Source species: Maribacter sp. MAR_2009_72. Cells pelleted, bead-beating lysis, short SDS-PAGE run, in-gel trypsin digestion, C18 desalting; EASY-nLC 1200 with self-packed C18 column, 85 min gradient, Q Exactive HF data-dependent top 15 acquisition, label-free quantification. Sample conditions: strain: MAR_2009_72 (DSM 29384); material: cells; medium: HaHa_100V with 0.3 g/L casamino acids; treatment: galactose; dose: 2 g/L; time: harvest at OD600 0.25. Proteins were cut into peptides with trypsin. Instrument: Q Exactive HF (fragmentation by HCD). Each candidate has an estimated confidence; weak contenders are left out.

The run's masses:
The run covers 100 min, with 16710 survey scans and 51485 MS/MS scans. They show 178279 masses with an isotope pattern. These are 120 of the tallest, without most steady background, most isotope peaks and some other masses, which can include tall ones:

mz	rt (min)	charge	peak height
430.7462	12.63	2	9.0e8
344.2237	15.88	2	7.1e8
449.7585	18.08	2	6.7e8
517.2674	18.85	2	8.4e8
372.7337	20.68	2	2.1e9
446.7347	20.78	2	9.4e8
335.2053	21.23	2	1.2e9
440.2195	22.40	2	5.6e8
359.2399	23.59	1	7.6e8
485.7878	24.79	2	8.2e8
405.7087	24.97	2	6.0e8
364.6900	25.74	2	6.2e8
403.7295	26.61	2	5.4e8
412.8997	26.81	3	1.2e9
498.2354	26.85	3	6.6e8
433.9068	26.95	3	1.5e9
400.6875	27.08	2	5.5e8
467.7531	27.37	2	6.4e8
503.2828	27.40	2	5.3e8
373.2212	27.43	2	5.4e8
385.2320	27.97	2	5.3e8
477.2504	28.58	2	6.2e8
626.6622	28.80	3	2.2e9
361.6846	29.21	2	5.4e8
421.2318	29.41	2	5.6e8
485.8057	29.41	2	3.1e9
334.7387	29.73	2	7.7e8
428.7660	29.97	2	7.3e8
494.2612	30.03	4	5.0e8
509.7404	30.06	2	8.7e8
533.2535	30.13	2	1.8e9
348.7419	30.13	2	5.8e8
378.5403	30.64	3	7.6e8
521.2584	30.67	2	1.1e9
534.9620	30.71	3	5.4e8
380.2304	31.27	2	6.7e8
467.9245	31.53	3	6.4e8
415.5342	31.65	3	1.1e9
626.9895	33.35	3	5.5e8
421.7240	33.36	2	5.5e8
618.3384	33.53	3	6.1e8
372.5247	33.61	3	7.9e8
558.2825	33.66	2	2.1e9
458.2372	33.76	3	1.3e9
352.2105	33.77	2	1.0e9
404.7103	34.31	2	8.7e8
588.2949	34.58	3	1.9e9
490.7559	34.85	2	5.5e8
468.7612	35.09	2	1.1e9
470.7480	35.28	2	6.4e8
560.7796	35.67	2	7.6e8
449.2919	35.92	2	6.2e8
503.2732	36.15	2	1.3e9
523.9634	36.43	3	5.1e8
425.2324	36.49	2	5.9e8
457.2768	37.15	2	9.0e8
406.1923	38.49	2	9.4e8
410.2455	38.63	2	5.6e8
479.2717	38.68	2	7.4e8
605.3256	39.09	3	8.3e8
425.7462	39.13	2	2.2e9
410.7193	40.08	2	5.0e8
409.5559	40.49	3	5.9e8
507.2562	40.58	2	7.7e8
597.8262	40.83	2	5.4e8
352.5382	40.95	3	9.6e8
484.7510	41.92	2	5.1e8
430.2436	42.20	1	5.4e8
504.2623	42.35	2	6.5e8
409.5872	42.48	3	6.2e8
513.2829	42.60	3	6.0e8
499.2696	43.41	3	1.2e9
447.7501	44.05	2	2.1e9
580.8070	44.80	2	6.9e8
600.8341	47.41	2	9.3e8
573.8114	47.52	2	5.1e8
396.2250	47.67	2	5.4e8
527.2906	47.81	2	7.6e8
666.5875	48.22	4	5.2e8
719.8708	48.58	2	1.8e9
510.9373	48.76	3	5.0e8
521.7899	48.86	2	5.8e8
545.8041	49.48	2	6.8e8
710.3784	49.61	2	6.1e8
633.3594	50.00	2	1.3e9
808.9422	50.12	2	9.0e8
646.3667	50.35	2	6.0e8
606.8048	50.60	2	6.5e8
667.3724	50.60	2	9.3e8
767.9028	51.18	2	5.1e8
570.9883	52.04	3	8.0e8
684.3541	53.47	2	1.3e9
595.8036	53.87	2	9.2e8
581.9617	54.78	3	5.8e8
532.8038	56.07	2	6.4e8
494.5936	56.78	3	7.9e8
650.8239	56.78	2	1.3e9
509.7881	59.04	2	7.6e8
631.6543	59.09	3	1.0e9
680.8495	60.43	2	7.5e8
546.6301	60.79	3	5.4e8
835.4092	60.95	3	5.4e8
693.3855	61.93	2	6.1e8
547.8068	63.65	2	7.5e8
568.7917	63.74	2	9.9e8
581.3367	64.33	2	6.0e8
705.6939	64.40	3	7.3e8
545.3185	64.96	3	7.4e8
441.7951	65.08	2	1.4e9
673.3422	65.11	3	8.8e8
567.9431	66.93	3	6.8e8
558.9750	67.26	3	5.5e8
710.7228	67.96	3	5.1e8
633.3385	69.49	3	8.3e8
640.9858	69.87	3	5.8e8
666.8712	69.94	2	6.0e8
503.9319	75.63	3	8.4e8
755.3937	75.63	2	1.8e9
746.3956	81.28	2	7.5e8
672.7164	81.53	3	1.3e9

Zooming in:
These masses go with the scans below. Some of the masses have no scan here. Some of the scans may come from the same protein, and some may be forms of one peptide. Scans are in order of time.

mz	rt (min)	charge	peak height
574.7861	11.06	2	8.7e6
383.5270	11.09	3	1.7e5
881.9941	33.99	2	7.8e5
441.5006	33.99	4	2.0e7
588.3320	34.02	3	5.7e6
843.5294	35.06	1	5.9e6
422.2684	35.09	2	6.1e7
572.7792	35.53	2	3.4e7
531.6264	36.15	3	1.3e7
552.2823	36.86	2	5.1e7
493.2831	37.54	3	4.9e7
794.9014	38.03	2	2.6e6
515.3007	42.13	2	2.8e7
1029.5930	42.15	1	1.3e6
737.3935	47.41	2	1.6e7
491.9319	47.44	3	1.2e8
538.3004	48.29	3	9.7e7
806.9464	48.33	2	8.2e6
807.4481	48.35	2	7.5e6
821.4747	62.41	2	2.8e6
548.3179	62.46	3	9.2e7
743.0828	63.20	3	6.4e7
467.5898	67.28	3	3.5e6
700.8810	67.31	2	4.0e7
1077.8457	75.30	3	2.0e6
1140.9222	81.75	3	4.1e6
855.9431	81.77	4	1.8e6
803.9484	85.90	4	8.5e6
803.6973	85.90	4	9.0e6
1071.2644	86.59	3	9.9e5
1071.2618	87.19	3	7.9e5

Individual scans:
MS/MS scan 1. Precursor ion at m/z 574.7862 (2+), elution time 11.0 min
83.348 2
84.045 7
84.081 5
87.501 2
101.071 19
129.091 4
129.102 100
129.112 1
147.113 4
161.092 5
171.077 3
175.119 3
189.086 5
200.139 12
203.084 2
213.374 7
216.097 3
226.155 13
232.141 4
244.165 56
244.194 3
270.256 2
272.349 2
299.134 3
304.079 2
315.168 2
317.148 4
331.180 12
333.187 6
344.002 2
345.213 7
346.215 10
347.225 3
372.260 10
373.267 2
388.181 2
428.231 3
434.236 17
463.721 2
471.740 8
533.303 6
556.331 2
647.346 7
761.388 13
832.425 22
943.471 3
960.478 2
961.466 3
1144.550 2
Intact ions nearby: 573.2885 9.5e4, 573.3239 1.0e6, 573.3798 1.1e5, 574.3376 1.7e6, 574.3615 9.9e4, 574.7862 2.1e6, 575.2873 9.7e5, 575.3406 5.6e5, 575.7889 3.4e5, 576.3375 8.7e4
Shortlist:
  TSQANNVTTGR | 0.99
Ions assigned: 175.119 y1, 232.141 y2, 333.187 y3, 434.236 y4, 533.303 y5, 647.346 y6, 761.388 y7, 832.425 y8, 960.478 y9, 189.086 b2, 317.148 b3, 388.181 b4, 315.168 y6-H2O^2+, 471.740 y9-H2O^2+, 171.077 b2-H2O, 299.134 b3-H2O, 161.092 a2, 84.045 Imm-Q-NH3, 101.071 Imm-Q, 129.112 Imm-R

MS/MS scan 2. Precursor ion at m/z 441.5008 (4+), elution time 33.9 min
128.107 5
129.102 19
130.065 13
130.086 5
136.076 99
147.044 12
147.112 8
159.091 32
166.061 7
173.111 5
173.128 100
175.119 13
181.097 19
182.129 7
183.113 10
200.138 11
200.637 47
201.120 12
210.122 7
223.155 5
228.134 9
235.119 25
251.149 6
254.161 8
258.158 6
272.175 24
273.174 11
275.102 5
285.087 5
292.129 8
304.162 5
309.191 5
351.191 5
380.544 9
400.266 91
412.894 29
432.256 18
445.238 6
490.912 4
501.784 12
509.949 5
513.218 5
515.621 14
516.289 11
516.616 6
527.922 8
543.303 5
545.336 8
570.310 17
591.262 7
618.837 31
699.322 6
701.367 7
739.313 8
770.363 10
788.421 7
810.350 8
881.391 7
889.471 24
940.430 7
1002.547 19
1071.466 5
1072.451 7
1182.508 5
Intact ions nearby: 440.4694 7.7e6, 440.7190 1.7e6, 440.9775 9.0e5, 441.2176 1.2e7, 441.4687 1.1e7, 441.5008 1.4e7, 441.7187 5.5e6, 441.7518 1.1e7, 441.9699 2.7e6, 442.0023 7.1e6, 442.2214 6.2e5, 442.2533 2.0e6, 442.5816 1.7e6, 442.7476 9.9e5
Shortlist:
  TVQVVPHITNEIKER | 0.99
Ions assigned: 175.119 y1, 304.162 y2, 432.256 y3, 545.336 y4, 273.174 y4^2+, 788.421 y6, 889.471 y7, 445.238 y7^2+, 1002.547 y8, 501.784 y8^2+, 570.310 y9^2+, 380.544 y9^3+, 618.837 y10^2+, 412.894 y10^3+, 201.120 b2, 183.113 b2-H2O, 173.128 a2

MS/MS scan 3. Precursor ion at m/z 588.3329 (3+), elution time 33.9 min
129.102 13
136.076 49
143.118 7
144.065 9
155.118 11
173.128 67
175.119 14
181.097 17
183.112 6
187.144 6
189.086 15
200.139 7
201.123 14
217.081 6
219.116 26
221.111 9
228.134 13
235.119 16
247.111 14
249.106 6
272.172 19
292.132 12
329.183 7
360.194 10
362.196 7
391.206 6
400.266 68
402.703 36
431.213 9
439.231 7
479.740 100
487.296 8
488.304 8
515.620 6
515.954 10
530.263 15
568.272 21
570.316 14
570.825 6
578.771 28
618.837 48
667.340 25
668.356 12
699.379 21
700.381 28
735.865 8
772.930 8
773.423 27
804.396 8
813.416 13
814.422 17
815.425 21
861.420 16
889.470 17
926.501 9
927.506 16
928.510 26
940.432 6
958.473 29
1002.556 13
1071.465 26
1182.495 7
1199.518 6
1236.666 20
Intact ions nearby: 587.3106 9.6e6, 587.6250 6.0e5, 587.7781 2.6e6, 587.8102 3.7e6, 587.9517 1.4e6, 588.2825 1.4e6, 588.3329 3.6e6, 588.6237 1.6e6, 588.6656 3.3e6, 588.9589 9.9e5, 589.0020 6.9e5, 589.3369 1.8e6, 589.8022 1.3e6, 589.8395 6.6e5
The same neutral mass as scan 2, in a different charge state and at about the same time. The peaks in common include that scan's b2, y1, y7, y8, y9^2+ and y10^2+.
Shortlist:
  TVQVVPHITNEIKER | 0.99
Ions assigned: 175.119 y1, 889.470 y7, 1002.556 y8, 570.316 y9^2+, 1236.666 y10, 618.837 y10^2+, 201.123 b2, 329.183 b3, 772.930 y13-H2O^2+, 773.423 y13-NH3^2+, 183.112 b2-H2O, 173.128 a2
Probably co-isolated: M(+15.99)VLNPDVNVR [z=2] - 247.111 b2, 360.194 b3, 487.296 y4, 699.379 y6, 813.416 y7, 926.501 y8

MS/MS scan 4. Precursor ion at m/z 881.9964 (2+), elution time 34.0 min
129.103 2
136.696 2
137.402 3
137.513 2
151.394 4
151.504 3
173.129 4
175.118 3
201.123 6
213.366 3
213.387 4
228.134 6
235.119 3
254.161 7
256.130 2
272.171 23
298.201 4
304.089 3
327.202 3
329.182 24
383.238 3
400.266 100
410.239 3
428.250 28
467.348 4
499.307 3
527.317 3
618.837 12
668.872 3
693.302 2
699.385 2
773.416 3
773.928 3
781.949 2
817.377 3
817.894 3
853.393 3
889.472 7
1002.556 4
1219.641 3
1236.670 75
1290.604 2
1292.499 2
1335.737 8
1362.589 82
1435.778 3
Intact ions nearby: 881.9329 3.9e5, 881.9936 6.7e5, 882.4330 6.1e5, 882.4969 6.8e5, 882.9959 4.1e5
The same neutral mass as scan 3, in a different charge state and at about the same time. Shared peaks include that scan's b2, b3, y1, y7, y8, y10 and y10^2+.
Shortlist:
  TVQVVPHITNEIKER | 0.99
Ions assigned: 175.118 y1, 889.472 y7, 1002.556 y8, 1236.670 y10, 618.837 y10^2+, 1335.737 y11, 201.123 b2, 329.182 b3, 428.250 b4, 527.317 b5, 1219.641 y10-NH3, 773.416 y13-NH3^2+, 410.239 b4-H2O, 173.129 a2, 327.202 int VQV

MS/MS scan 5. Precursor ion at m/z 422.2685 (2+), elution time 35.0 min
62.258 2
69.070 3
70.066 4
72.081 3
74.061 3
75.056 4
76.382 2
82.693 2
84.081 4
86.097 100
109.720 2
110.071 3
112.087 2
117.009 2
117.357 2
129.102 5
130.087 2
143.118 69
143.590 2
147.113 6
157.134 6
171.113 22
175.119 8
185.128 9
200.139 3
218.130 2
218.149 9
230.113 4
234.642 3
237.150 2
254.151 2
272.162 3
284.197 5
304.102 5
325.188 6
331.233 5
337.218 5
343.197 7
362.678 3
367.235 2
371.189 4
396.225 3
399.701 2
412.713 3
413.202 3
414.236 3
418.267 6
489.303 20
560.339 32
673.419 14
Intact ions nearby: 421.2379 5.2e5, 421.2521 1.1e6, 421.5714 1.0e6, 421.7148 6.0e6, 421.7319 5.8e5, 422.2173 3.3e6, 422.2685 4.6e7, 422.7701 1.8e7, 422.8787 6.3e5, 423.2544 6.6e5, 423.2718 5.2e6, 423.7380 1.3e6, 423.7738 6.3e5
Shortlist:
  GIIAASLAK | 0.99
Ions assigned: 147.113 y1, 218.149 y2, 331.233 y3, 418.267 y4, 489.303 y5, 560.339 y6, 673.419 y7, 337.218 y7^2+, 171.113 b2, 284.197 b3, 129.102 y1-H2O, 130.087 y1-NH3, 200.139 y2-H2O, 272.162 y6-NH3^2+, 143.118 a2, 157.134 int IA-CO, 185.128 int IA, 230.113 int AAS, 343.197 int IAAS, 84.081 Imm-K-NH3, 86.097 Imm-L/I

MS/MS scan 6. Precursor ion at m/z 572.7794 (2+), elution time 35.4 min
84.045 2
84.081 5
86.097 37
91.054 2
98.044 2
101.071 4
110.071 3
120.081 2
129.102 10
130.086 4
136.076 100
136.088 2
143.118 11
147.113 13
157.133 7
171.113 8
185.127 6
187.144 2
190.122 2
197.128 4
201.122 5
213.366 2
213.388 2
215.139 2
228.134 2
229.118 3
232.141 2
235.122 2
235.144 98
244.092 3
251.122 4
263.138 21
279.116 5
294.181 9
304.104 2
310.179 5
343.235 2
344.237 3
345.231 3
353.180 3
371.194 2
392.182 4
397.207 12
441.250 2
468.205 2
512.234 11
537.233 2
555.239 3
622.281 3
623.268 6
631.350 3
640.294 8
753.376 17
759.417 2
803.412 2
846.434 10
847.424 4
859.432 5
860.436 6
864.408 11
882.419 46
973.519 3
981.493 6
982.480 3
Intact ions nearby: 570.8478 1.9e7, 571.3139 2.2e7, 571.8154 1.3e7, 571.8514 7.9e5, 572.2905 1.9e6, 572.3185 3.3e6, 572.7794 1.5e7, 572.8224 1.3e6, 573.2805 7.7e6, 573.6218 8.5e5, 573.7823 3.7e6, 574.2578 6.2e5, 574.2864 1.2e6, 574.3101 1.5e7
Shortlist:
  YVELQDSYK | 0.99
Ions assigned: 147.113 y1, 310.179 y2, 397.207 y3, 512.234 y4, 640.294 y5, 753.376 y6, 882.419 y7, 981.493 y8, 263.138 b2, 392.182 b3, 129.102 y1-H2O, 130.086 y1-NH3, 622.281 y5-H2O, 623.268 y5-NH3, 864.408 y7-H2O, 235.144 a2, 201.122 int VE-CO, 229.118 int VE, 244.092 int QD, 353.180 int ELQ-H2O, 371.194 int ELQ, 84.045 Imm-E-H2O, 84.081 Imm-K-NH3, 86.097 Imm-L/I, 101.071 Imm-Q, 136.076 Imm-Y

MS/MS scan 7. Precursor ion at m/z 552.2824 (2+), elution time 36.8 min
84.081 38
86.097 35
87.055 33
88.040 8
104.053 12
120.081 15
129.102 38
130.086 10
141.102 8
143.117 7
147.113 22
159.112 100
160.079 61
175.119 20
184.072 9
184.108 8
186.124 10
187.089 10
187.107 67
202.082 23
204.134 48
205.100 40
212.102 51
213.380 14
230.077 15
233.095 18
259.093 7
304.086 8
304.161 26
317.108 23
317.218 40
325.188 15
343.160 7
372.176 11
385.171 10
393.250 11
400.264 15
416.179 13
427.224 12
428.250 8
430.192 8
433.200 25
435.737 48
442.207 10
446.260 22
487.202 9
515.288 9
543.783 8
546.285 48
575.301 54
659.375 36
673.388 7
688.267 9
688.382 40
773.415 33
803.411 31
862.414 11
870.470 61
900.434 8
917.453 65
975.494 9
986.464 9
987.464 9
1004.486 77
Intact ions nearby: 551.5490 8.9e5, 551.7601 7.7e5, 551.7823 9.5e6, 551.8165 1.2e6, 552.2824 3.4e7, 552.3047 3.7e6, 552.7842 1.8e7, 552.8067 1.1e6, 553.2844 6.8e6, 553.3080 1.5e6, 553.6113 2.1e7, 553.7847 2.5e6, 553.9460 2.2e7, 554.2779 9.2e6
Shortlist:
  VSNDLEELGK | 0.99
Ions assigned: 147.113 y1, 204.134 y2, 317.218 y3, 446.260 y4, 575.301 y5, 688.382 y6, 803.411 y7, 917.453 y8, 1004.486 y9, 187.107 b2, 416.179 b4, 900.434 b8, 129.102 y1-H2O, 130.086 y1-NH3, 186.124 y2-H2O, 428.250 y4-H2O, 987.464 y9-NH3, 159.112 a2, 184.072 int SN-H2O, 202.082 int SN, 230.077 int ND, 259.093 int EE, 317.108 int SND, 343.160 int NDL, 372.176 int LEE, 430.192 int SNDL, 487.202 int DLEE, 84.081 Imm-K-NH3, 86.097 Imm-L/I, 87.055 Imm-N, 88.040 Imm-D

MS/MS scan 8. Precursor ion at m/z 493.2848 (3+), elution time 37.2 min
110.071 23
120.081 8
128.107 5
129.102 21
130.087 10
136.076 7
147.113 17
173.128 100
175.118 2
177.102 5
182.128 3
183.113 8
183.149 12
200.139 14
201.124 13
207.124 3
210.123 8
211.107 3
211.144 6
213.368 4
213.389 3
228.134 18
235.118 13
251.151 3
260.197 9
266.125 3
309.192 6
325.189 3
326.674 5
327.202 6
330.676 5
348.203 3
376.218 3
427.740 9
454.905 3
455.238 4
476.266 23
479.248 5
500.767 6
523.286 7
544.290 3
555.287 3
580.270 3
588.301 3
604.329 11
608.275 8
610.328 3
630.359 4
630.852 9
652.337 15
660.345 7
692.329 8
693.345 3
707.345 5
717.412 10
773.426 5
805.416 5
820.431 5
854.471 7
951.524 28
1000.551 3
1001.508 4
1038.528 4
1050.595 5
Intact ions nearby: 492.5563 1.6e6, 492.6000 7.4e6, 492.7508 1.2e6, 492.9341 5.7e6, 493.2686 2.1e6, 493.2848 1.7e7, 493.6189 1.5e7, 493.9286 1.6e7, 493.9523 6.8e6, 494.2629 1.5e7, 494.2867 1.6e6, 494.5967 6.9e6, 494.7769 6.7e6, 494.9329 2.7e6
Against scan 2, this peptide measures about 285.14 Da lighter. The peaks in common include scan 2's b2. Moved by the same mass, divided by the ion's charge: scan 2's y3 to 147.113 (y1 here), y4 to 260.197 (y2 here), y7 to 604.329 (y5 here), y8 to 717.412 (y6 here), y9^2+ to 427.740 (y7^2+ here).
Shortlist:
  TVQVVPHITNEIK | 0.99
Ions assigned: 147.113 y1, 260.197 y2, 604.329 y5, 717.412 y6, 854.471 y7, 427.740 y7^2+, 951.524 y8, 476.266 y8^2+, 1050.595 y9, 201.124 b2, 129.102 y1-H2O, 130.087 y1-NH3, 630.359 y11-H2O^2+, 630.852 y11-NH3^2+, 183.113 b2-H2O, 173.128 a2, 200.139 int VQ-CO, 207.124 int PH-CO, 228.134 int VQ, 235.118 int PH, 251.151 int HI, 327.202 int VQV, 348.203 int PHI, 110.071 Imm-H
Probably co-isolated: HQDVAGVIHFAASK [z=3] - 266.125 b2, 376.218 y4, 523.286 y5, 608.275 b6, 660.345 y6, 707.345 b7, 773.426 y7, 820.431 b8, 1000.551 y10

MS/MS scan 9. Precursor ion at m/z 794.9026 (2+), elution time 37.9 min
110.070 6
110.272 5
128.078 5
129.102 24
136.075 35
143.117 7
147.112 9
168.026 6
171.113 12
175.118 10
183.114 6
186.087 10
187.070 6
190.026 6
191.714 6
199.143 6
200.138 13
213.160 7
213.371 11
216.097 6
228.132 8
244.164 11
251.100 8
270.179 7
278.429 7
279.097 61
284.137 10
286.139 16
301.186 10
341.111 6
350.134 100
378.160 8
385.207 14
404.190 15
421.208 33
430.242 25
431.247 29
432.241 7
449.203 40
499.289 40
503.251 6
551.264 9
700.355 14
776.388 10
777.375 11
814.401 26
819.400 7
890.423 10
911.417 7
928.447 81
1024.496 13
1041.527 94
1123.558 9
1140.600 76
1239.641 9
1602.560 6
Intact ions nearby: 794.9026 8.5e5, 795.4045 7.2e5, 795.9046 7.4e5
Shortlist:
  YDAVVLNNSNPTGPK | 0.99
Ions assigned: 147.112 y1, 244.164 y2, 301.186 y3, 499.289 y5, 700.355 y7, 814.401 y8, 928.447 y9, 1041.527 y10, 1140.600 y11, 279.097 b2, 350.134 b3, 449.203 b4, 129.102 y1-H2O, 385.207 y4-NH3, 911.417 y9-NH3, 1024.496 y10-NH3, 1123.558 y11-NH3, 251.100 a2, 421.208 a4, 143.117 int AV-CO, 171.113 int AV, 187.070 int DA, 199.143 int VV, 200.138 int LN-CO, 213.160 int VL, 228.132 int LN, 270.179 int AVV, 286.139 int DAV, 136.075 Imm-Y

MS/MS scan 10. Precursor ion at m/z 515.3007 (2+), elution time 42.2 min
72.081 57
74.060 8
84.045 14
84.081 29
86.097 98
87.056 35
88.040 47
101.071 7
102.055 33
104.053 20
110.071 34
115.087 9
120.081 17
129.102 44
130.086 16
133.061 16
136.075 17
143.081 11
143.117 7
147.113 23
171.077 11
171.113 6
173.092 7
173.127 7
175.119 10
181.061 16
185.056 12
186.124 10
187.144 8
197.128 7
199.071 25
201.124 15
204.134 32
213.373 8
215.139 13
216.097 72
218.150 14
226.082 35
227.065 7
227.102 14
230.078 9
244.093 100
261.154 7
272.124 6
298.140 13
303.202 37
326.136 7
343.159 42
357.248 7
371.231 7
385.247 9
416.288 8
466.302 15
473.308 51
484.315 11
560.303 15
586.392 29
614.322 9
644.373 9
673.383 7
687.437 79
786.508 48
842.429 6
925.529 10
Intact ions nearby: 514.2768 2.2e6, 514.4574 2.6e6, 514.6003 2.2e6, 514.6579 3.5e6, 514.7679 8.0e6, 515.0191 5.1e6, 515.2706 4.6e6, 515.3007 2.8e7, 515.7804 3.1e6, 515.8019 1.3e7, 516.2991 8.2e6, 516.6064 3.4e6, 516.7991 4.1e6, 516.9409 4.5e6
Shortlist:
  NEVTIGLVGK | 0.99
Ions assigned: 147.113 y1, 204.134 y2, 303.202 y3, 416.288 y4, 473.308 y5, 586.392 y6, 687.437 y7, 786.508 y8, 244.093 b2, 343.159 b3, 129.102 y1-H2O, 130.086 y1-NH3, 186.124 y2-H2O, 385.247 y8-NH3^2+, 226.082 b2-H2O, 227.065 b2-NH3, 326.136 b3-NH3, 87.056 a1, 216.097 a2, 143.117 int IG-CO, 171.113 int IG, 173.127 int VT-CO, 187.144 int TI-CO, 197.128 int TI-H2O, 201.124 int VT, 215.139 int TI, 371.231 int VTIG, 72.081 Imm-V, 74.060 Imm-T, 84.045 Imm-E-H2O, 84.081 Imm-K-NH3, 86.097 Imm-L/I, 102.055 Imm-E

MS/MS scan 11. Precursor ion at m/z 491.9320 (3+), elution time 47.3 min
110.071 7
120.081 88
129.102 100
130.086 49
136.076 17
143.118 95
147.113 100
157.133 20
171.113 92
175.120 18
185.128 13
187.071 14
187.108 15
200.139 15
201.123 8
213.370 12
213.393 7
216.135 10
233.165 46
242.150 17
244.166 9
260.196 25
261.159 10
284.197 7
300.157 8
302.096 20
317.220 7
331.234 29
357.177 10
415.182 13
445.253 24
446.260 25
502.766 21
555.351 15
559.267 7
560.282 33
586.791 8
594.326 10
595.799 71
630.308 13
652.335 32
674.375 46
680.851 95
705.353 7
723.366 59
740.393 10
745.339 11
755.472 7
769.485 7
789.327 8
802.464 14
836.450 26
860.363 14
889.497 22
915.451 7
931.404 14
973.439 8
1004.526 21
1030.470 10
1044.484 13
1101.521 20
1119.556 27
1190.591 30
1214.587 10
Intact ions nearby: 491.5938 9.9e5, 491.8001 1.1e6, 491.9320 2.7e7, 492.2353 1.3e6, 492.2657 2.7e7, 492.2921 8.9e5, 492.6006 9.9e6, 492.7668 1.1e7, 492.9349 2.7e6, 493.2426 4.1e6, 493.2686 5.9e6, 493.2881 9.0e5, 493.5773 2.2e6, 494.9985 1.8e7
Shortlist:
  LGLADDSKLDDAIK | 0.99
Ions assigned: 147.113 y1, 260.196 y2, 331.234 y3, 446.260 y4, 674.375 y6, 802.464 y7, 889.497 y8, 445.253 y8^2+, 1004.526 y9, 502.766 y9^2+, 1119.556 y10, 560.282 y10^2+, 1190.591 y11, 595.799 y11^2+, 652.335 y12^2+, 680.851 y13^2+, 171.113 b2, 284.197 b3, 1214.587 b12, 129.102 y1-H2O, 130.086 y1-NH3, 586.791 y11-H2O^2+, 143.118 a2, 157.133 int LA-CO, 185.128 int LA, 187.071 int AD, 216.135 int SK, 242.150 int GLA, 300.157 int LAD, 302.096 int ADD, 357.177 int GLAD, 415.182 int LADD

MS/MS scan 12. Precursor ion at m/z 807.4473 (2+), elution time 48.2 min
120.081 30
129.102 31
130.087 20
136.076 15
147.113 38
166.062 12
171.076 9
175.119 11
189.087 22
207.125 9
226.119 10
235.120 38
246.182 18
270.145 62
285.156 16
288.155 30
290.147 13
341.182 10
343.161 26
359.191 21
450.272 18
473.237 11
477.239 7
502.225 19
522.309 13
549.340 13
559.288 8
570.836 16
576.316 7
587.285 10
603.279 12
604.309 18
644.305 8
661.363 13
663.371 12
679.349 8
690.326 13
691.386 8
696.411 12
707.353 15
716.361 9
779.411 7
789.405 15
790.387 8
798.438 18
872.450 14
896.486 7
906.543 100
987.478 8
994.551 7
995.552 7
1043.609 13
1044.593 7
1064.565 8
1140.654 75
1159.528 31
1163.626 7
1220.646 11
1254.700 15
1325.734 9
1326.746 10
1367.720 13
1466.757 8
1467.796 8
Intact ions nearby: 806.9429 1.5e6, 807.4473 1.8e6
Shortlist:
  STVANPHPLFVGFVK as its M+1 isotope | 0.99
Ions assigned: 147.113 y1, 246.182 y2, 450.272 y4, 549.340 y5, 696.411 y6, 906.543 y8, 1043.609 y9, 522.309 y9^2+, 1140.654 y10, 570.836 y10^2+, 1254.700 y11, 1325.734 y12, 663.371 y12^2+, 189.087 b2, 288.155 b3, 359.191 b4, 473.237 b5, 707.353 b7, 1064.565 b10, 1163.626 b11, 1220.646 b12, 1367.720 b13, 1466.757 b14, 129.102 y1-H2O, 130.087 y1-NH3, 171.076 b2-H2O, 270.145 b3-H2O, 341.182 b4-H2O, 690.326 b7-NH3, 679.349 a7, 798.438 parent-NH3^2+, 207.125 int PH-CO, 235.120 int PH, 285.156 int VAN, 120.081 Imm-F, 1326.746 y12 isotope

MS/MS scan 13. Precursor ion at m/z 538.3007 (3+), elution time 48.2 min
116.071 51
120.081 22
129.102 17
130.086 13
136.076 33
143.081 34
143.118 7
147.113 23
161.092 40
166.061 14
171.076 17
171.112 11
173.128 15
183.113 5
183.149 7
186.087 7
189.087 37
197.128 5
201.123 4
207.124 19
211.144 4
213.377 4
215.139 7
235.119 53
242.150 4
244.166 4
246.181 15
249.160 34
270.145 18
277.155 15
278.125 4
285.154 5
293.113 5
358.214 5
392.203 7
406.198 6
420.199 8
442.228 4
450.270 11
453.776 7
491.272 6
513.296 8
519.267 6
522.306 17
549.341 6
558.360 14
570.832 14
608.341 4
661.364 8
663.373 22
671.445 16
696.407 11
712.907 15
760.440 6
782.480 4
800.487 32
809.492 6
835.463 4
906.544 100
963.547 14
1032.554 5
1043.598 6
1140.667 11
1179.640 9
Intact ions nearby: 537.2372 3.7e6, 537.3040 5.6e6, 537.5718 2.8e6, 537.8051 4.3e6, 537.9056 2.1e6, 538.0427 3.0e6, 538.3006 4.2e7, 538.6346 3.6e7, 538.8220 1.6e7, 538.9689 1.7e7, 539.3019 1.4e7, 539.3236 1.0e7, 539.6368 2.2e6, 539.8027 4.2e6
Shortlist:
  STVANPHPLFVGFVK | 0.99
Ions assigned: 147.113 y1, 246.181 y2, 197.128 y3^2+, 450.270 y4, 549.341 y5, 696.407 y6, 809.492 y7, 906.544 y8, 453.776 y8^2+, 1043.598 y9, 522.306 y9^2+, 570.832 y10^2+, 663.373 y12^2+, 712.907 y13^2+, 189.087 b2, 129.102 y1-H2O, 130.086 y1-NH3, 171.076 b2-H2O, 270.145 b3-H2O, 161.092 a2, 143.118 int VA-CO, 171.112 int VA, 173.128 int TV-CO, 183.113 int TV-H2O, 183.149 int PL-CO, 186.087 int AN, 201.123 int TV, 207.124 int PH-CO, 211.144 int PL, 235.119 int PH, 285.154 int VAN, 358.214 int PLF, 420.199 int ANPH, 120.081 Imm-F

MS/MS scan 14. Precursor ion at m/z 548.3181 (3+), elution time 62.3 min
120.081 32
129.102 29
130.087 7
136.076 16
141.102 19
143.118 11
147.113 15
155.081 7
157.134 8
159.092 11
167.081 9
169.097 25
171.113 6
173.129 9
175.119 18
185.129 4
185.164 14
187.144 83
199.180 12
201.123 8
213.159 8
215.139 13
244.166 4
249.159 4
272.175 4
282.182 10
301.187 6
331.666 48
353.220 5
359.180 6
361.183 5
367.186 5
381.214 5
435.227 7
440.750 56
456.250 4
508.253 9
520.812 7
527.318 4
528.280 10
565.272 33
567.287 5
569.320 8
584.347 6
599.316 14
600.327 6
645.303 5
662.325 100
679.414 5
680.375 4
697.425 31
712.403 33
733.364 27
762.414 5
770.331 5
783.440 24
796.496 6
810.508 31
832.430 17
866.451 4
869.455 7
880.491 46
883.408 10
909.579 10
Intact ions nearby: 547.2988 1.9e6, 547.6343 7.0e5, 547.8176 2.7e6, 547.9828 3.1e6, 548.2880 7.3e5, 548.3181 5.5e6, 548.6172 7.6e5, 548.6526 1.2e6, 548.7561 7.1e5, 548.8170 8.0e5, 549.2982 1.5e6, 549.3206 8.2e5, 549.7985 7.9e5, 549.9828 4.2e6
Shortlist:
  LKGLDGILVAPGFGER as its M+1 isotope | 0.99
Ions assigned: 175.119 y1, 361.183 y3, 508.253 y4, 565.272 y5, 662.325 y6, 331.666 y6^2+, 733.364 y7, 367.186 y7^2+, 832.430 y8, 527.318 b5, 697.425 b7, 810.508 b8, 909.579 b9, 645.303 y6-NH3, 282.182 b3-NH3, 141.102 b3-H2O^2+, 679.414 b7-H2O, 143.118 int GL-CO, 155.081 int PG, 169.097 int AP, 171.113 int GL, 185.164 int LV-CO, 213.159 int LV, 120.081 Imm-F

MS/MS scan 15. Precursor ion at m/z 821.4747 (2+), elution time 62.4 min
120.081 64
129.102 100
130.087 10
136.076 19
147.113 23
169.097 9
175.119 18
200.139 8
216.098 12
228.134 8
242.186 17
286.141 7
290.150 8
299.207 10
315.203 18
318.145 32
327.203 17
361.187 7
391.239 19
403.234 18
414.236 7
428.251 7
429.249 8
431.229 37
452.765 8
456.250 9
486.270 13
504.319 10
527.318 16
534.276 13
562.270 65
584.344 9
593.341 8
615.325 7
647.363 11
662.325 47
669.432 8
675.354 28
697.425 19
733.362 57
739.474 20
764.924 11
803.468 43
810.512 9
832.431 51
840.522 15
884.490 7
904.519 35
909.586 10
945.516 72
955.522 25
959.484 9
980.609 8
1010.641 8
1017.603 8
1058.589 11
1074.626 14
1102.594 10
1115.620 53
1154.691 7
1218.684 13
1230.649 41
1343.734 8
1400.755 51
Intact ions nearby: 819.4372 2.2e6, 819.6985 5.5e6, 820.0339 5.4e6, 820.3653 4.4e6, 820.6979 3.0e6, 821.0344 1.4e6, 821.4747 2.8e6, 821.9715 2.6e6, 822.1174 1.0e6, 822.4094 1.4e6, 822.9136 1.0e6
Shortlist:
  LKGLDGILVAPGFGER | 0.90
Ions assigned: 175.119 y1, 361.187 y3, 662.325 y6, 733.362 y7, 832.431 y8, 945.516 y9, 1058.589 y10, 1115.620 y11, 1230.649 y12, 1343.734 y13, 1400.755 y14, 764.924 y15^2+, 242.186 b2, 299.207 b3, 527.318 b5, 584.344 b6, 697.425 b7, 810.512 b8, 980.609 b10, 669.432 a7, 169.097 int AP, 286.141 int GLD, 414.236 int KGLD, 120.081 Imm-F

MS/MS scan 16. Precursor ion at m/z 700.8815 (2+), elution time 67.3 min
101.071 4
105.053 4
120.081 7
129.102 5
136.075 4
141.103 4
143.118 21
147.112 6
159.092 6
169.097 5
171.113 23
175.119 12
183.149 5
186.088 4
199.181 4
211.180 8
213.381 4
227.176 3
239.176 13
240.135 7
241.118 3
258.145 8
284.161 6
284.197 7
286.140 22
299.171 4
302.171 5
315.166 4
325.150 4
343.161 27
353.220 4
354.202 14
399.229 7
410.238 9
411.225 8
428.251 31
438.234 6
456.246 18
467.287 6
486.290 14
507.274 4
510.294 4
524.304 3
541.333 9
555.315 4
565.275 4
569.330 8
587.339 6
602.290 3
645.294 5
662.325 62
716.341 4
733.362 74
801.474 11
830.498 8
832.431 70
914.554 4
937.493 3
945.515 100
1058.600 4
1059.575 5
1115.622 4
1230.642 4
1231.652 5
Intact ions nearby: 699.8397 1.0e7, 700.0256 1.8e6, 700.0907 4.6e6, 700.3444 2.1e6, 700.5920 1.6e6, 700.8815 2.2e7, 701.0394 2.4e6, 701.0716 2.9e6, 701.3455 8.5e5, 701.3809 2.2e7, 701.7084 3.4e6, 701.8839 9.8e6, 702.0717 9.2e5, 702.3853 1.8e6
Compared with scan 15, this peptide measures about 241.19 Da lighter. Shared peaks include scan 15's y1, y6, y7, y8, y9, y10, y11 and y12. Moved by the same mass: that scan's b5 to 286.140 (b3 here), b6 to 343.161 (b4 here), b7 to 456.246 (b5 here), b8 to 569.330 (b6 here).
Shortlist:
  GLDGILVAPGFGER | 0.99
Ions assigned: 175.119 y1, 565.275 y5, 662.325 y6, 733.362 y7, 832.431 y8, 945.515 y9, 1058.600 y10, 1115.622 y11, 1230.642 y12, 171.113 b2, 286.140 b3, 343.161 b4, 456.246 b5, 569.330 b6, 645.294 y6-NH3, 716.341 y7-NH3, 325.150 b4-H2O, 438.234 b5-H2O, 143.118 a2, 258.145 a3, 315.166 a4, 428.251 a5, 541.333 a6, 141.103 int AP-CO, 169.097 int AP, 199.181 int IL-CO, 227.176 int IL, 284.197 int GIL, 120.081 Imm-F, 1231.652 y12 isotope
Probably co-isolated: TSLMVGIQDNQITLTPIEK [z=3] - 147.112 y1, 302.171 b3, 486.290 y4, 587.339 y5, 801.474 y7, 914.554 y8

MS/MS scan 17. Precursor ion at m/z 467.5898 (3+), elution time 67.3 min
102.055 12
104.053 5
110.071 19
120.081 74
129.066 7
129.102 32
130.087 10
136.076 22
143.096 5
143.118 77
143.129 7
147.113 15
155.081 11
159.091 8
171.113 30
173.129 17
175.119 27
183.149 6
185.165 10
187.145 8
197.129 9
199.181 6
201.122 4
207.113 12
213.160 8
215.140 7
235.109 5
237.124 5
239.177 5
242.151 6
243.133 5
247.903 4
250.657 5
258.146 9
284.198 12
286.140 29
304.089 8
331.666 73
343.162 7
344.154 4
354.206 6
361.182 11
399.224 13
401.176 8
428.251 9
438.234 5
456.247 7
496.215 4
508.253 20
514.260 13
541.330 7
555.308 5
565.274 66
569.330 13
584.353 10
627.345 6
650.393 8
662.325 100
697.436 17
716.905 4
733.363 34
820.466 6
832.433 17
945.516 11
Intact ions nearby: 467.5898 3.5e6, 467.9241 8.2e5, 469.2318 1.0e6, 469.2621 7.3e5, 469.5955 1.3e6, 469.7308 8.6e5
The same neutral mass as scan 16, in a different charge state and at about the same time. The peaks in common include scan 16's b5, b6, y1, y5, y6, y7, y8 and y9.
Shortlist:
  GLDGILVAPGFGER | 0.99
Ions assigned: 175.119 y1, 361.182 y3, 508.253 y4, 565.274 y5, 662.325 y6, 331.666 y6^2+, 733.363 y7, 832.433 y8, 945.516 y9, 171.113 b2, 286.140 b3, 343.162 b4, 456.247 b5, 569.330 b6, 344.154 y3-NH3, 438.234 b5-H2O, 650.393 b7-H2O, 143.118 a2, 258.146 a3, 428.251 a5, 155.081 int PG, 185.165 int LV-CO, 213.160 int LV, 284.198 int GIL, 399.224 int LDGI, 102.055 Imm-E, 120.081 Imm-F

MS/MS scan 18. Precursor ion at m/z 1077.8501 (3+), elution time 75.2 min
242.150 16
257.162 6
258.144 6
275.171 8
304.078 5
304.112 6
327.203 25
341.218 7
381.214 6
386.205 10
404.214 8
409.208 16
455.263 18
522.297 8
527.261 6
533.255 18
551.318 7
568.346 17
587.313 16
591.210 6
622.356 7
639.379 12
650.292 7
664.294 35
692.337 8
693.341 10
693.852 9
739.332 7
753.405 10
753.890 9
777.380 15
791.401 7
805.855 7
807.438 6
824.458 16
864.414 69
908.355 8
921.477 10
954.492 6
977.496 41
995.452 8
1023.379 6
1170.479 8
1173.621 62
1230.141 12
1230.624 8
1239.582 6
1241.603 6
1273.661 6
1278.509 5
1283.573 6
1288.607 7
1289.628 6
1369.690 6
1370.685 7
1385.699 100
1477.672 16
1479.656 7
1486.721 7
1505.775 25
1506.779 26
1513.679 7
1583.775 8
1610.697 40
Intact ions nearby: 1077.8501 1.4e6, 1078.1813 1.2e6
Shortlist:
  NVLQLANANSTEMDENTPDPVISIMEEQK as its M+1 isotope | 0.90
Ions assigned: 275.171 y2, 404.214 y3, 533.255 y4, 664.294 y5, 777.380 y6, 864.414 y7, 977.496 y8, 1173.621 y10, 587.313 y10^2+, 1385.699 y12, 327.203 b3, 455.263 b4, 568.346 b5, 639.379 b6, 824.458 b8, 257.162 y2-H2O, 258.144 y2-NH3, 386.205 y3-H2O, 1583.775 y14-NH3, 551.318 b5-NH3, 622.356 b6-NH3, 807.438 b8-NH3, 921.477 b9-NH3, 242.150 int LQ, 341.218 int VLQ, 409.208 int PDPV

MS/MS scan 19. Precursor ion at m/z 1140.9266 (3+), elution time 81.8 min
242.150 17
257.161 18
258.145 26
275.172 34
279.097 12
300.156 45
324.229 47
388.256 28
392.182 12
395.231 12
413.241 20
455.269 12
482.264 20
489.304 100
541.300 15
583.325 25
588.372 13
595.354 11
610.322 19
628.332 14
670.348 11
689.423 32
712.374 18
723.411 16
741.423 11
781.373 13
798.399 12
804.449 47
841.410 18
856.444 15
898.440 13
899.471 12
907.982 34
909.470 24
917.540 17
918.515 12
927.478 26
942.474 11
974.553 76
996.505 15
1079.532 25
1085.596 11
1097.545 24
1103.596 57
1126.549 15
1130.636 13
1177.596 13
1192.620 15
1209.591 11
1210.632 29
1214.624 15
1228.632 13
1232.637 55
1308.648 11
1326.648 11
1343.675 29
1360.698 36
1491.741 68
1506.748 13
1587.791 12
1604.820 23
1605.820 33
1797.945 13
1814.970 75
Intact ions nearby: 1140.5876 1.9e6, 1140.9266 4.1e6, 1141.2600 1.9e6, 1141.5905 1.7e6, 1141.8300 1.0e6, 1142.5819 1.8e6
Shortlist:
  EAVIQSIDASTIYDVPLLMQEEGLDTVTLQK as its M+1 isotope | 0.70
  EAVIQSIDASTIYDVPILMQEEGLDTVTLQK as its M+1 isotope | 0.30
The sequence fits with Ile and with Leu.
Ions assigned (first sequence): 275.172 y2, 388.256 y3, 489.304 y4, 588.372 y5, 689.423 y6, 804.449 y7, 917.540 y8, 974.553 y9, 1103.596 y10, 1232.637 y11, 1360.698 y12, 1491.741 y13, 1604.820 y14, 1814.970 y16, 907.982 y16^2+, 300.156 b3, 413.241 b4, 541.300 b5, 628.332 b6, 741.423 b7, 856.444 b8, 927.478 b9, 1228.632 b12, 1506.748 b14, 1605.820 b15, 257.161 y2-H2O, 258.145 y2-NH3, 1085.596 y10-H2O, 1214.624 y11-H2O, 1343.675 y12-NH3, 899.471 y16-NH3^2+, 395.231 b4-H2O, 610.322 b6-H2O, 723.411 b7-H2O, 909.470 b9-H2O, 996.505 b10-H2O, 1097.545 b11-H2O, 1210.632 b12-H2O, 1587.791 b15-H2O, 1797.945 b17-H2O, 242.150 int IQ, 279.097 int YD, 324.229 int PLL, 392.182 int IYD, 455.269 int PLLM, 583.325 int PLLMQ, 712.374 int PLLMQE

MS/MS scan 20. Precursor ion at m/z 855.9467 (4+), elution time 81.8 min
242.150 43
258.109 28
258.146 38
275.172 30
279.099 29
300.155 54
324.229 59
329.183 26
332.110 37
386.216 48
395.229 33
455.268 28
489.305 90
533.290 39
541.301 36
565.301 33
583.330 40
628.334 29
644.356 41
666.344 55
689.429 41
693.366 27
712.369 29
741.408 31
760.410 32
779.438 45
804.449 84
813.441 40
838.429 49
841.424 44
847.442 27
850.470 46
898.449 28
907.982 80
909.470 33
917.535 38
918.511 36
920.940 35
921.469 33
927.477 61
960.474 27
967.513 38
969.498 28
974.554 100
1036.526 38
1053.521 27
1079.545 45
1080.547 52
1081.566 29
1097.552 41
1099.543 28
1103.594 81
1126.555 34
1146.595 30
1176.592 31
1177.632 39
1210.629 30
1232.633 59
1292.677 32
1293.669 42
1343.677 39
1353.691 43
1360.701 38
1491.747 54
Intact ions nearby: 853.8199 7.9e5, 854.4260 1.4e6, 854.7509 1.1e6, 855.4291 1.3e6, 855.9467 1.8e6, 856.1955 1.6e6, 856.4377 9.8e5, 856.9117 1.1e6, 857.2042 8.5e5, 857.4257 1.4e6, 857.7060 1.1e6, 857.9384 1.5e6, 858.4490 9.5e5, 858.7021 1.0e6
Shortlist:
  EAVIQSIDASTIYDVPLLMQEEGLDTVTLQK as its M+1 isotope | 0.70
  EAVIQSIDASTIYDVPILMQEEGLDTVTLQK as its M+1 isotope | 0.30
The sequence fits with Ile and with Leu.
Ions assigned (first sequence): 275.172 y2, 489.305 y4, 689.429 y6, 804.449 y7, 917.535 y8, 974.554 y9, 1103.594 y10, 1232.633 y11, 1360.701 y12, 1491.747 y13, 907.982 y16^2+, 300.155 b3, 541.301 b5, 628.334 b6, 741.408 b7, 927.477 b9, 258.146 y2-NH3, 1343.677 y12-NH3, 395.229 b4-H2O, 838.429 b8-H2O, 909.470 b9-H2O, 1097.552 b11-H2O, 1210.629 b12-H2O, 242.150 int IQ, 258.109 int QE, 279.099 int YD, 324.229 int PLL, 329.183 int IQS, 455.268 int PLLM, 583.330 int PLLMQ, 712.369 int PLLMQE

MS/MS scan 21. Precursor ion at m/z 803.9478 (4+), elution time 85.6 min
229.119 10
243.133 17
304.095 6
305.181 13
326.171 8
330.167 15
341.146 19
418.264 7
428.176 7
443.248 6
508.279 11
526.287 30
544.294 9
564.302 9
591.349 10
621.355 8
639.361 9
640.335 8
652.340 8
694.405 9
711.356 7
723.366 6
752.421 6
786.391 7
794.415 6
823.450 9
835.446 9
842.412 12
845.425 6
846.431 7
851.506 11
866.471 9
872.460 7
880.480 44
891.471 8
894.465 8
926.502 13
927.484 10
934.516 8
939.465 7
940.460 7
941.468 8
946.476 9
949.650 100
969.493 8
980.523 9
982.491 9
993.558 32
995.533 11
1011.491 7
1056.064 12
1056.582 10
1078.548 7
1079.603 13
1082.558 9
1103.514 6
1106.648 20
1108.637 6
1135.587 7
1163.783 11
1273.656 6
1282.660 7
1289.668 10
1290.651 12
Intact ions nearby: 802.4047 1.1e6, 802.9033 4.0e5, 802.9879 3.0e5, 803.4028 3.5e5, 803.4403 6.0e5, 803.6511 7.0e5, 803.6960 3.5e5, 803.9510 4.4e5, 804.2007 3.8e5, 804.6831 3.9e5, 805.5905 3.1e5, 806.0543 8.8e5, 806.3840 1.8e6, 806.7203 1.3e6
Shortlist:
  IDPINKGELVWTVSPQDLVIIGEYLLTGK as its M+2 isotope | 0.85
Ions assigned: 305.181 y3, 418.264 y4, 694.405 y6, 823.450 y7, 880.480 y8, 993.558 y9, 1106.648 y10, 229.119 b2, 326.171 b3, 980.523 b9, 1079.603 b10, 341.146 int PQD, 428.176 int SPQD

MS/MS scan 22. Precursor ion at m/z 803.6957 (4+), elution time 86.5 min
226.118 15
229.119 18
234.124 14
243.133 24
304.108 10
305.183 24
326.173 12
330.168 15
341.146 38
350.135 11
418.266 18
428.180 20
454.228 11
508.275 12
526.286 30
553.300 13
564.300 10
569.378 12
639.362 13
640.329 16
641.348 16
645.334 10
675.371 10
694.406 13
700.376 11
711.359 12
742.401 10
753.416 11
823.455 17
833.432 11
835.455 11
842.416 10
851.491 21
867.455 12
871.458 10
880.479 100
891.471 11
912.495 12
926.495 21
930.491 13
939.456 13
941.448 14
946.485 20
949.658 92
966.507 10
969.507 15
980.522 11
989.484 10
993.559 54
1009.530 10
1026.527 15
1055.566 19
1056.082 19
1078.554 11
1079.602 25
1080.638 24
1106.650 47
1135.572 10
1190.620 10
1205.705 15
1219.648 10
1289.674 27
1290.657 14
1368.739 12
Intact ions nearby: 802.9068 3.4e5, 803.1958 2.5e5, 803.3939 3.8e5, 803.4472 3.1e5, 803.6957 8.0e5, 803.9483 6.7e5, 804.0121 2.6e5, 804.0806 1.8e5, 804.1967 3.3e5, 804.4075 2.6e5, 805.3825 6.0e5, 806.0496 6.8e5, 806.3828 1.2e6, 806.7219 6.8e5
Shortlist:
  IDPINKGELVWTVSPQDLVIIGEYLLTGK as its M+1 isotope | 0.90
  IDPINKGELVWTVSPQ(+0.98)DLVIIGEYLLTGK | 0.05
A deamidated peptide is hard to tell from a heavier isotope of the unmodified one.
Ions assigned (first sequence): 305.183 y3, 418.266 y4, 694.406 y6, 823.455 y7, 880.479 y8, 993.559 y9, 1106.650 y10, 1205.705 y11, 229.119 b2, 326.173 b3, 553.300 b5, 867.455 b8, 980.522 b9, 1079.602 b10, 675.371 b12-NH3^2+, 341.146 int PQD, 350.135 int GEY, 428.180 int SPQD, 454.228 int PQDL

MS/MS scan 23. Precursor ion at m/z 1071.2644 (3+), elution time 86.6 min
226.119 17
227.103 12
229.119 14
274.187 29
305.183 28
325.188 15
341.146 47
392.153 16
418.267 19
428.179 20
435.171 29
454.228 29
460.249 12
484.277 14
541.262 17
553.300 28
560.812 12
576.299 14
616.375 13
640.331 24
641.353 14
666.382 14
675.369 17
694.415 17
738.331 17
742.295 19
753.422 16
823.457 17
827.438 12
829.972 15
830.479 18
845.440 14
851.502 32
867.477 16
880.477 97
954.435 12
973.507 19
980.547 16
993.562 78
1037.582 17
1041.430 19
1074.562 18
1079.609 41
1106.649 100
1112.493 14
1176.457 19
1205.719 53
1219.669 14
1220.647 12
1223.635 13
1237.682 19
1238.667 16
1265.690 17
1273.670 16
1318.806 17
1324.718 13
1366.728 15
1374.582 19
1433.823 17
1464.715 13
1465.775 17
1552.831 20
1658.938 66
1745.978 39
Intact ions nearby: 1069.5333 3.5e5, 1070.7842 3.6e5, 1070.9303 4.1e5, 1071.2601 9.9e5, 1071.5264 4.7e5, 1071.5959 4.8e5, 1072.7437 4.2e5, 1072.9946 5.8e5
Shortlist:
  IDPINKGELVWTVSPQDLVIIGEYLLTGK as its M+1 isotope | 0.98
Ions assigned: 305.183 y3, 418.267 y4, 694.415 y6, 823.457 y7, 880.477 y8, 993.562 y9, 1106.649 y10, 1205.719 y11, 1318.806 y12, 1433.823 y13, 1658.938 y15, 829.972 y15^2+, 1745.978 y16, 229.119 b2, 553.300 b5, 980.547 b9, 1079.609 b10, 1265.690 b11, 1366.728 b12, 1552.831 b14, 226.119 int PQ, 325.188 int PIN, 341.146 int PQD, 428.179 int SPQD, 454.228 int PQDL, 666.382 int PQDLVI, 830.479 y15^2+ isotope

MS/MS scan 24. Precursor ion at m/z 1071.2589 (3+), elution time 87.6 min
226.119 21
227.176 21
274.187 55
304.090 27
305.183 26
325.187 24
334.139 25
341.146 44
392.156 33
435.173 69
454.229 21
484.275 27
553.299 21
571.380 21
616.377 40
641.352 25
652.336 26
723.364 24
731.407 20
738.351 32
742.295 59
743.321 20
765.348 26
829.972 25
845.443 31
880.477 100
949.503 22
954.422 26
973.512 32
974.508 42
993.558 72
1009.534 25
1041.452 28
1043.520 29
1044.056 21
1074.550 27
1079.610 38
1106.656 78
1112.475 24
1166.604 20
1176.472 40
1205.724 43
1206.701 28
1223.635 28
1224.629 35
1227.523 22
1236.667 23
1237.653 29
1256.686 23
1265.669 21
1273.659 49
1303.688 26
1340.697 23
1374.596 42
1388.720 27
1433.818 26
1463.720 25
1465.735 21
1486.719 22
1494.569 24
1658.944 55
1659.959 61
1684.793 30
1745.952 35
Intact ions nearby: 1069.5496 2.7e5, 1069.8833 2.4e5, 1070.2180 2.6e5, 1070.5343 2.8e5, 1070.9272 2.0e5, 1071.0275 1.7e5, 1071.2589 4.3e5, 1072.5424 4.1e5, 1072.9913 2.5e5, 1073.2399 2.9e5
Shortlist:
  IDPINKGELVWTVSPQDLVIIGEYLLTGK as its M+1 isotope | 0.90
Ions assigned: 305.183 y3, 880.477 y8, 993.558 y9, 1106.656 y10, 1205.724 y11, 1433.818 y13, 1658.944 y15, 829.972 y15^2+, 1745.952 y16, 553.299 b5, 1079.610 b10, 1265.669 b11, 1340.697 b24^2+, 1256.686 y23-H2O^2+, 1044.056 b19-H2O^2+, 1388.720 b25-NH3^2+, 325.187 int PIN, 341.146 int PQD, 454.229 int PQDL, 1659.959 y15 isotope

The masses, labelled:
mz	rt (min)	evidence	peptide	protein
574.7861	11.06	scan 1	TSQANNVTTGR	pyrG
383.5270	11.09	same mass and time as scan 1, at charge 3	TSQANNVTTGR	pyrG
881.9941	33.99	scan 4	TVQVVPHITNEIKER	pyrG
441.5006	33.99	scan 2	TVQVVPHITNEIKER	pyrG
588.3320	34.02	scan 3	TVQVVPHITNEIKER	pyrG
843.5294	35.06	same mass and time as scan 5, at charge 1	GIIAASLAK	pyrG
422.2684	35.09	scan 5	GIIAASLAK	pyrG
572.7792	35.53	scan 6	YVELQDSYK	pyrG
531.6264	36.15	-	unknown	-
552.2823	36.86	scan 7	VSNDLEELGK	-
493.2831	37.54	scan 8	TVQVVPHITNEIK	pyrG
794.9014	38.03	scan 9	YDAVVLNNSNPTGPK	-
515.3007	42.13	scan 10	NEVTIGLVGK	pyrG
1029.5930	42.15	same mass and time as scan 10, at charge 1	NEVTIGLVGK	pyrG
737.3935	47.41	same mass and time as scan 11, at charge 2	LGLADDSKLDDAIK	-
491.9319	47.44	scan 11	LGLADDSKLDDAIK	-
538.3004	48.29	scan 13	STVANPHPLFVGFVK	pyrG
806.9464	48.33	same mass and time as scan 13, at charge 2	STVANPHPLFVGFVK	pyrG
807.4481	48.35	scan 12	STVANPHPLFVGFVK as its M+1 isotope	pyrG
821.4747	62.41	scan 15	LKGLDGILVAPGFGER	pyrG
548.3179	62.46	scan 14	LKGLDGILVAPGFGER as its M+1 isotope	pyrG
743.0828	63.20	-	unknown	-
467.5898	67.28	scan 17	GLDGILVAPGFGER	pyrG
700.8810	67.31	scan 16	GLDGILVAPGFGER	pyrG
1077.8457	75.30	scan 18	NVLQLANANSTEMDENTPDPVISIMEEQK as its M+1 isotope	-
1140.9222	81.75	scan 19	EAVIQSIDASTIYDVPLLMQEEGLDTVTLQK as its M+1 isotope (I or L uncertain)	pyrG
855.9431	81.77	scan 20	EAVIQSIDASTIYDVPLLMQEEGLDTVTLQK as its M+1 isotope (I or L uncertain)	pyrG
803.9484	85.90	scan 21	IDPINKGELVWTVSPQDLVIIGEYLLTGK as its M+2 isotope	-
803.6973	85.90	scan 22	IDPINKGELVWTVSPQDLVIIGEYLLTGK as its M+1 isotope	-
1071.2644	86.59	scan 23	IDPINKGELVWTVSPQDLVIIGEYLLTGK as its M+1 isotope	-
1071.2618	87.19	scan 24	IDPINKGELVWTVSPQDLVIIGEYLLTGK as its M+1 isotope	-

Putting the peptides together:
- Scans 1, 2, 3, 4, 5, 6, 8, 10, 12, 13, 14, 15, 16, 17, 19 and 20: 10 peptides of CTP synthase (pyrG, A0ABU7IWU3, Maribacter cobaltidurans). These scans cover residues 20-28, 85-95, 113-127, 236-266, 292-310, 346-361 and 516-530 of its 545 residues.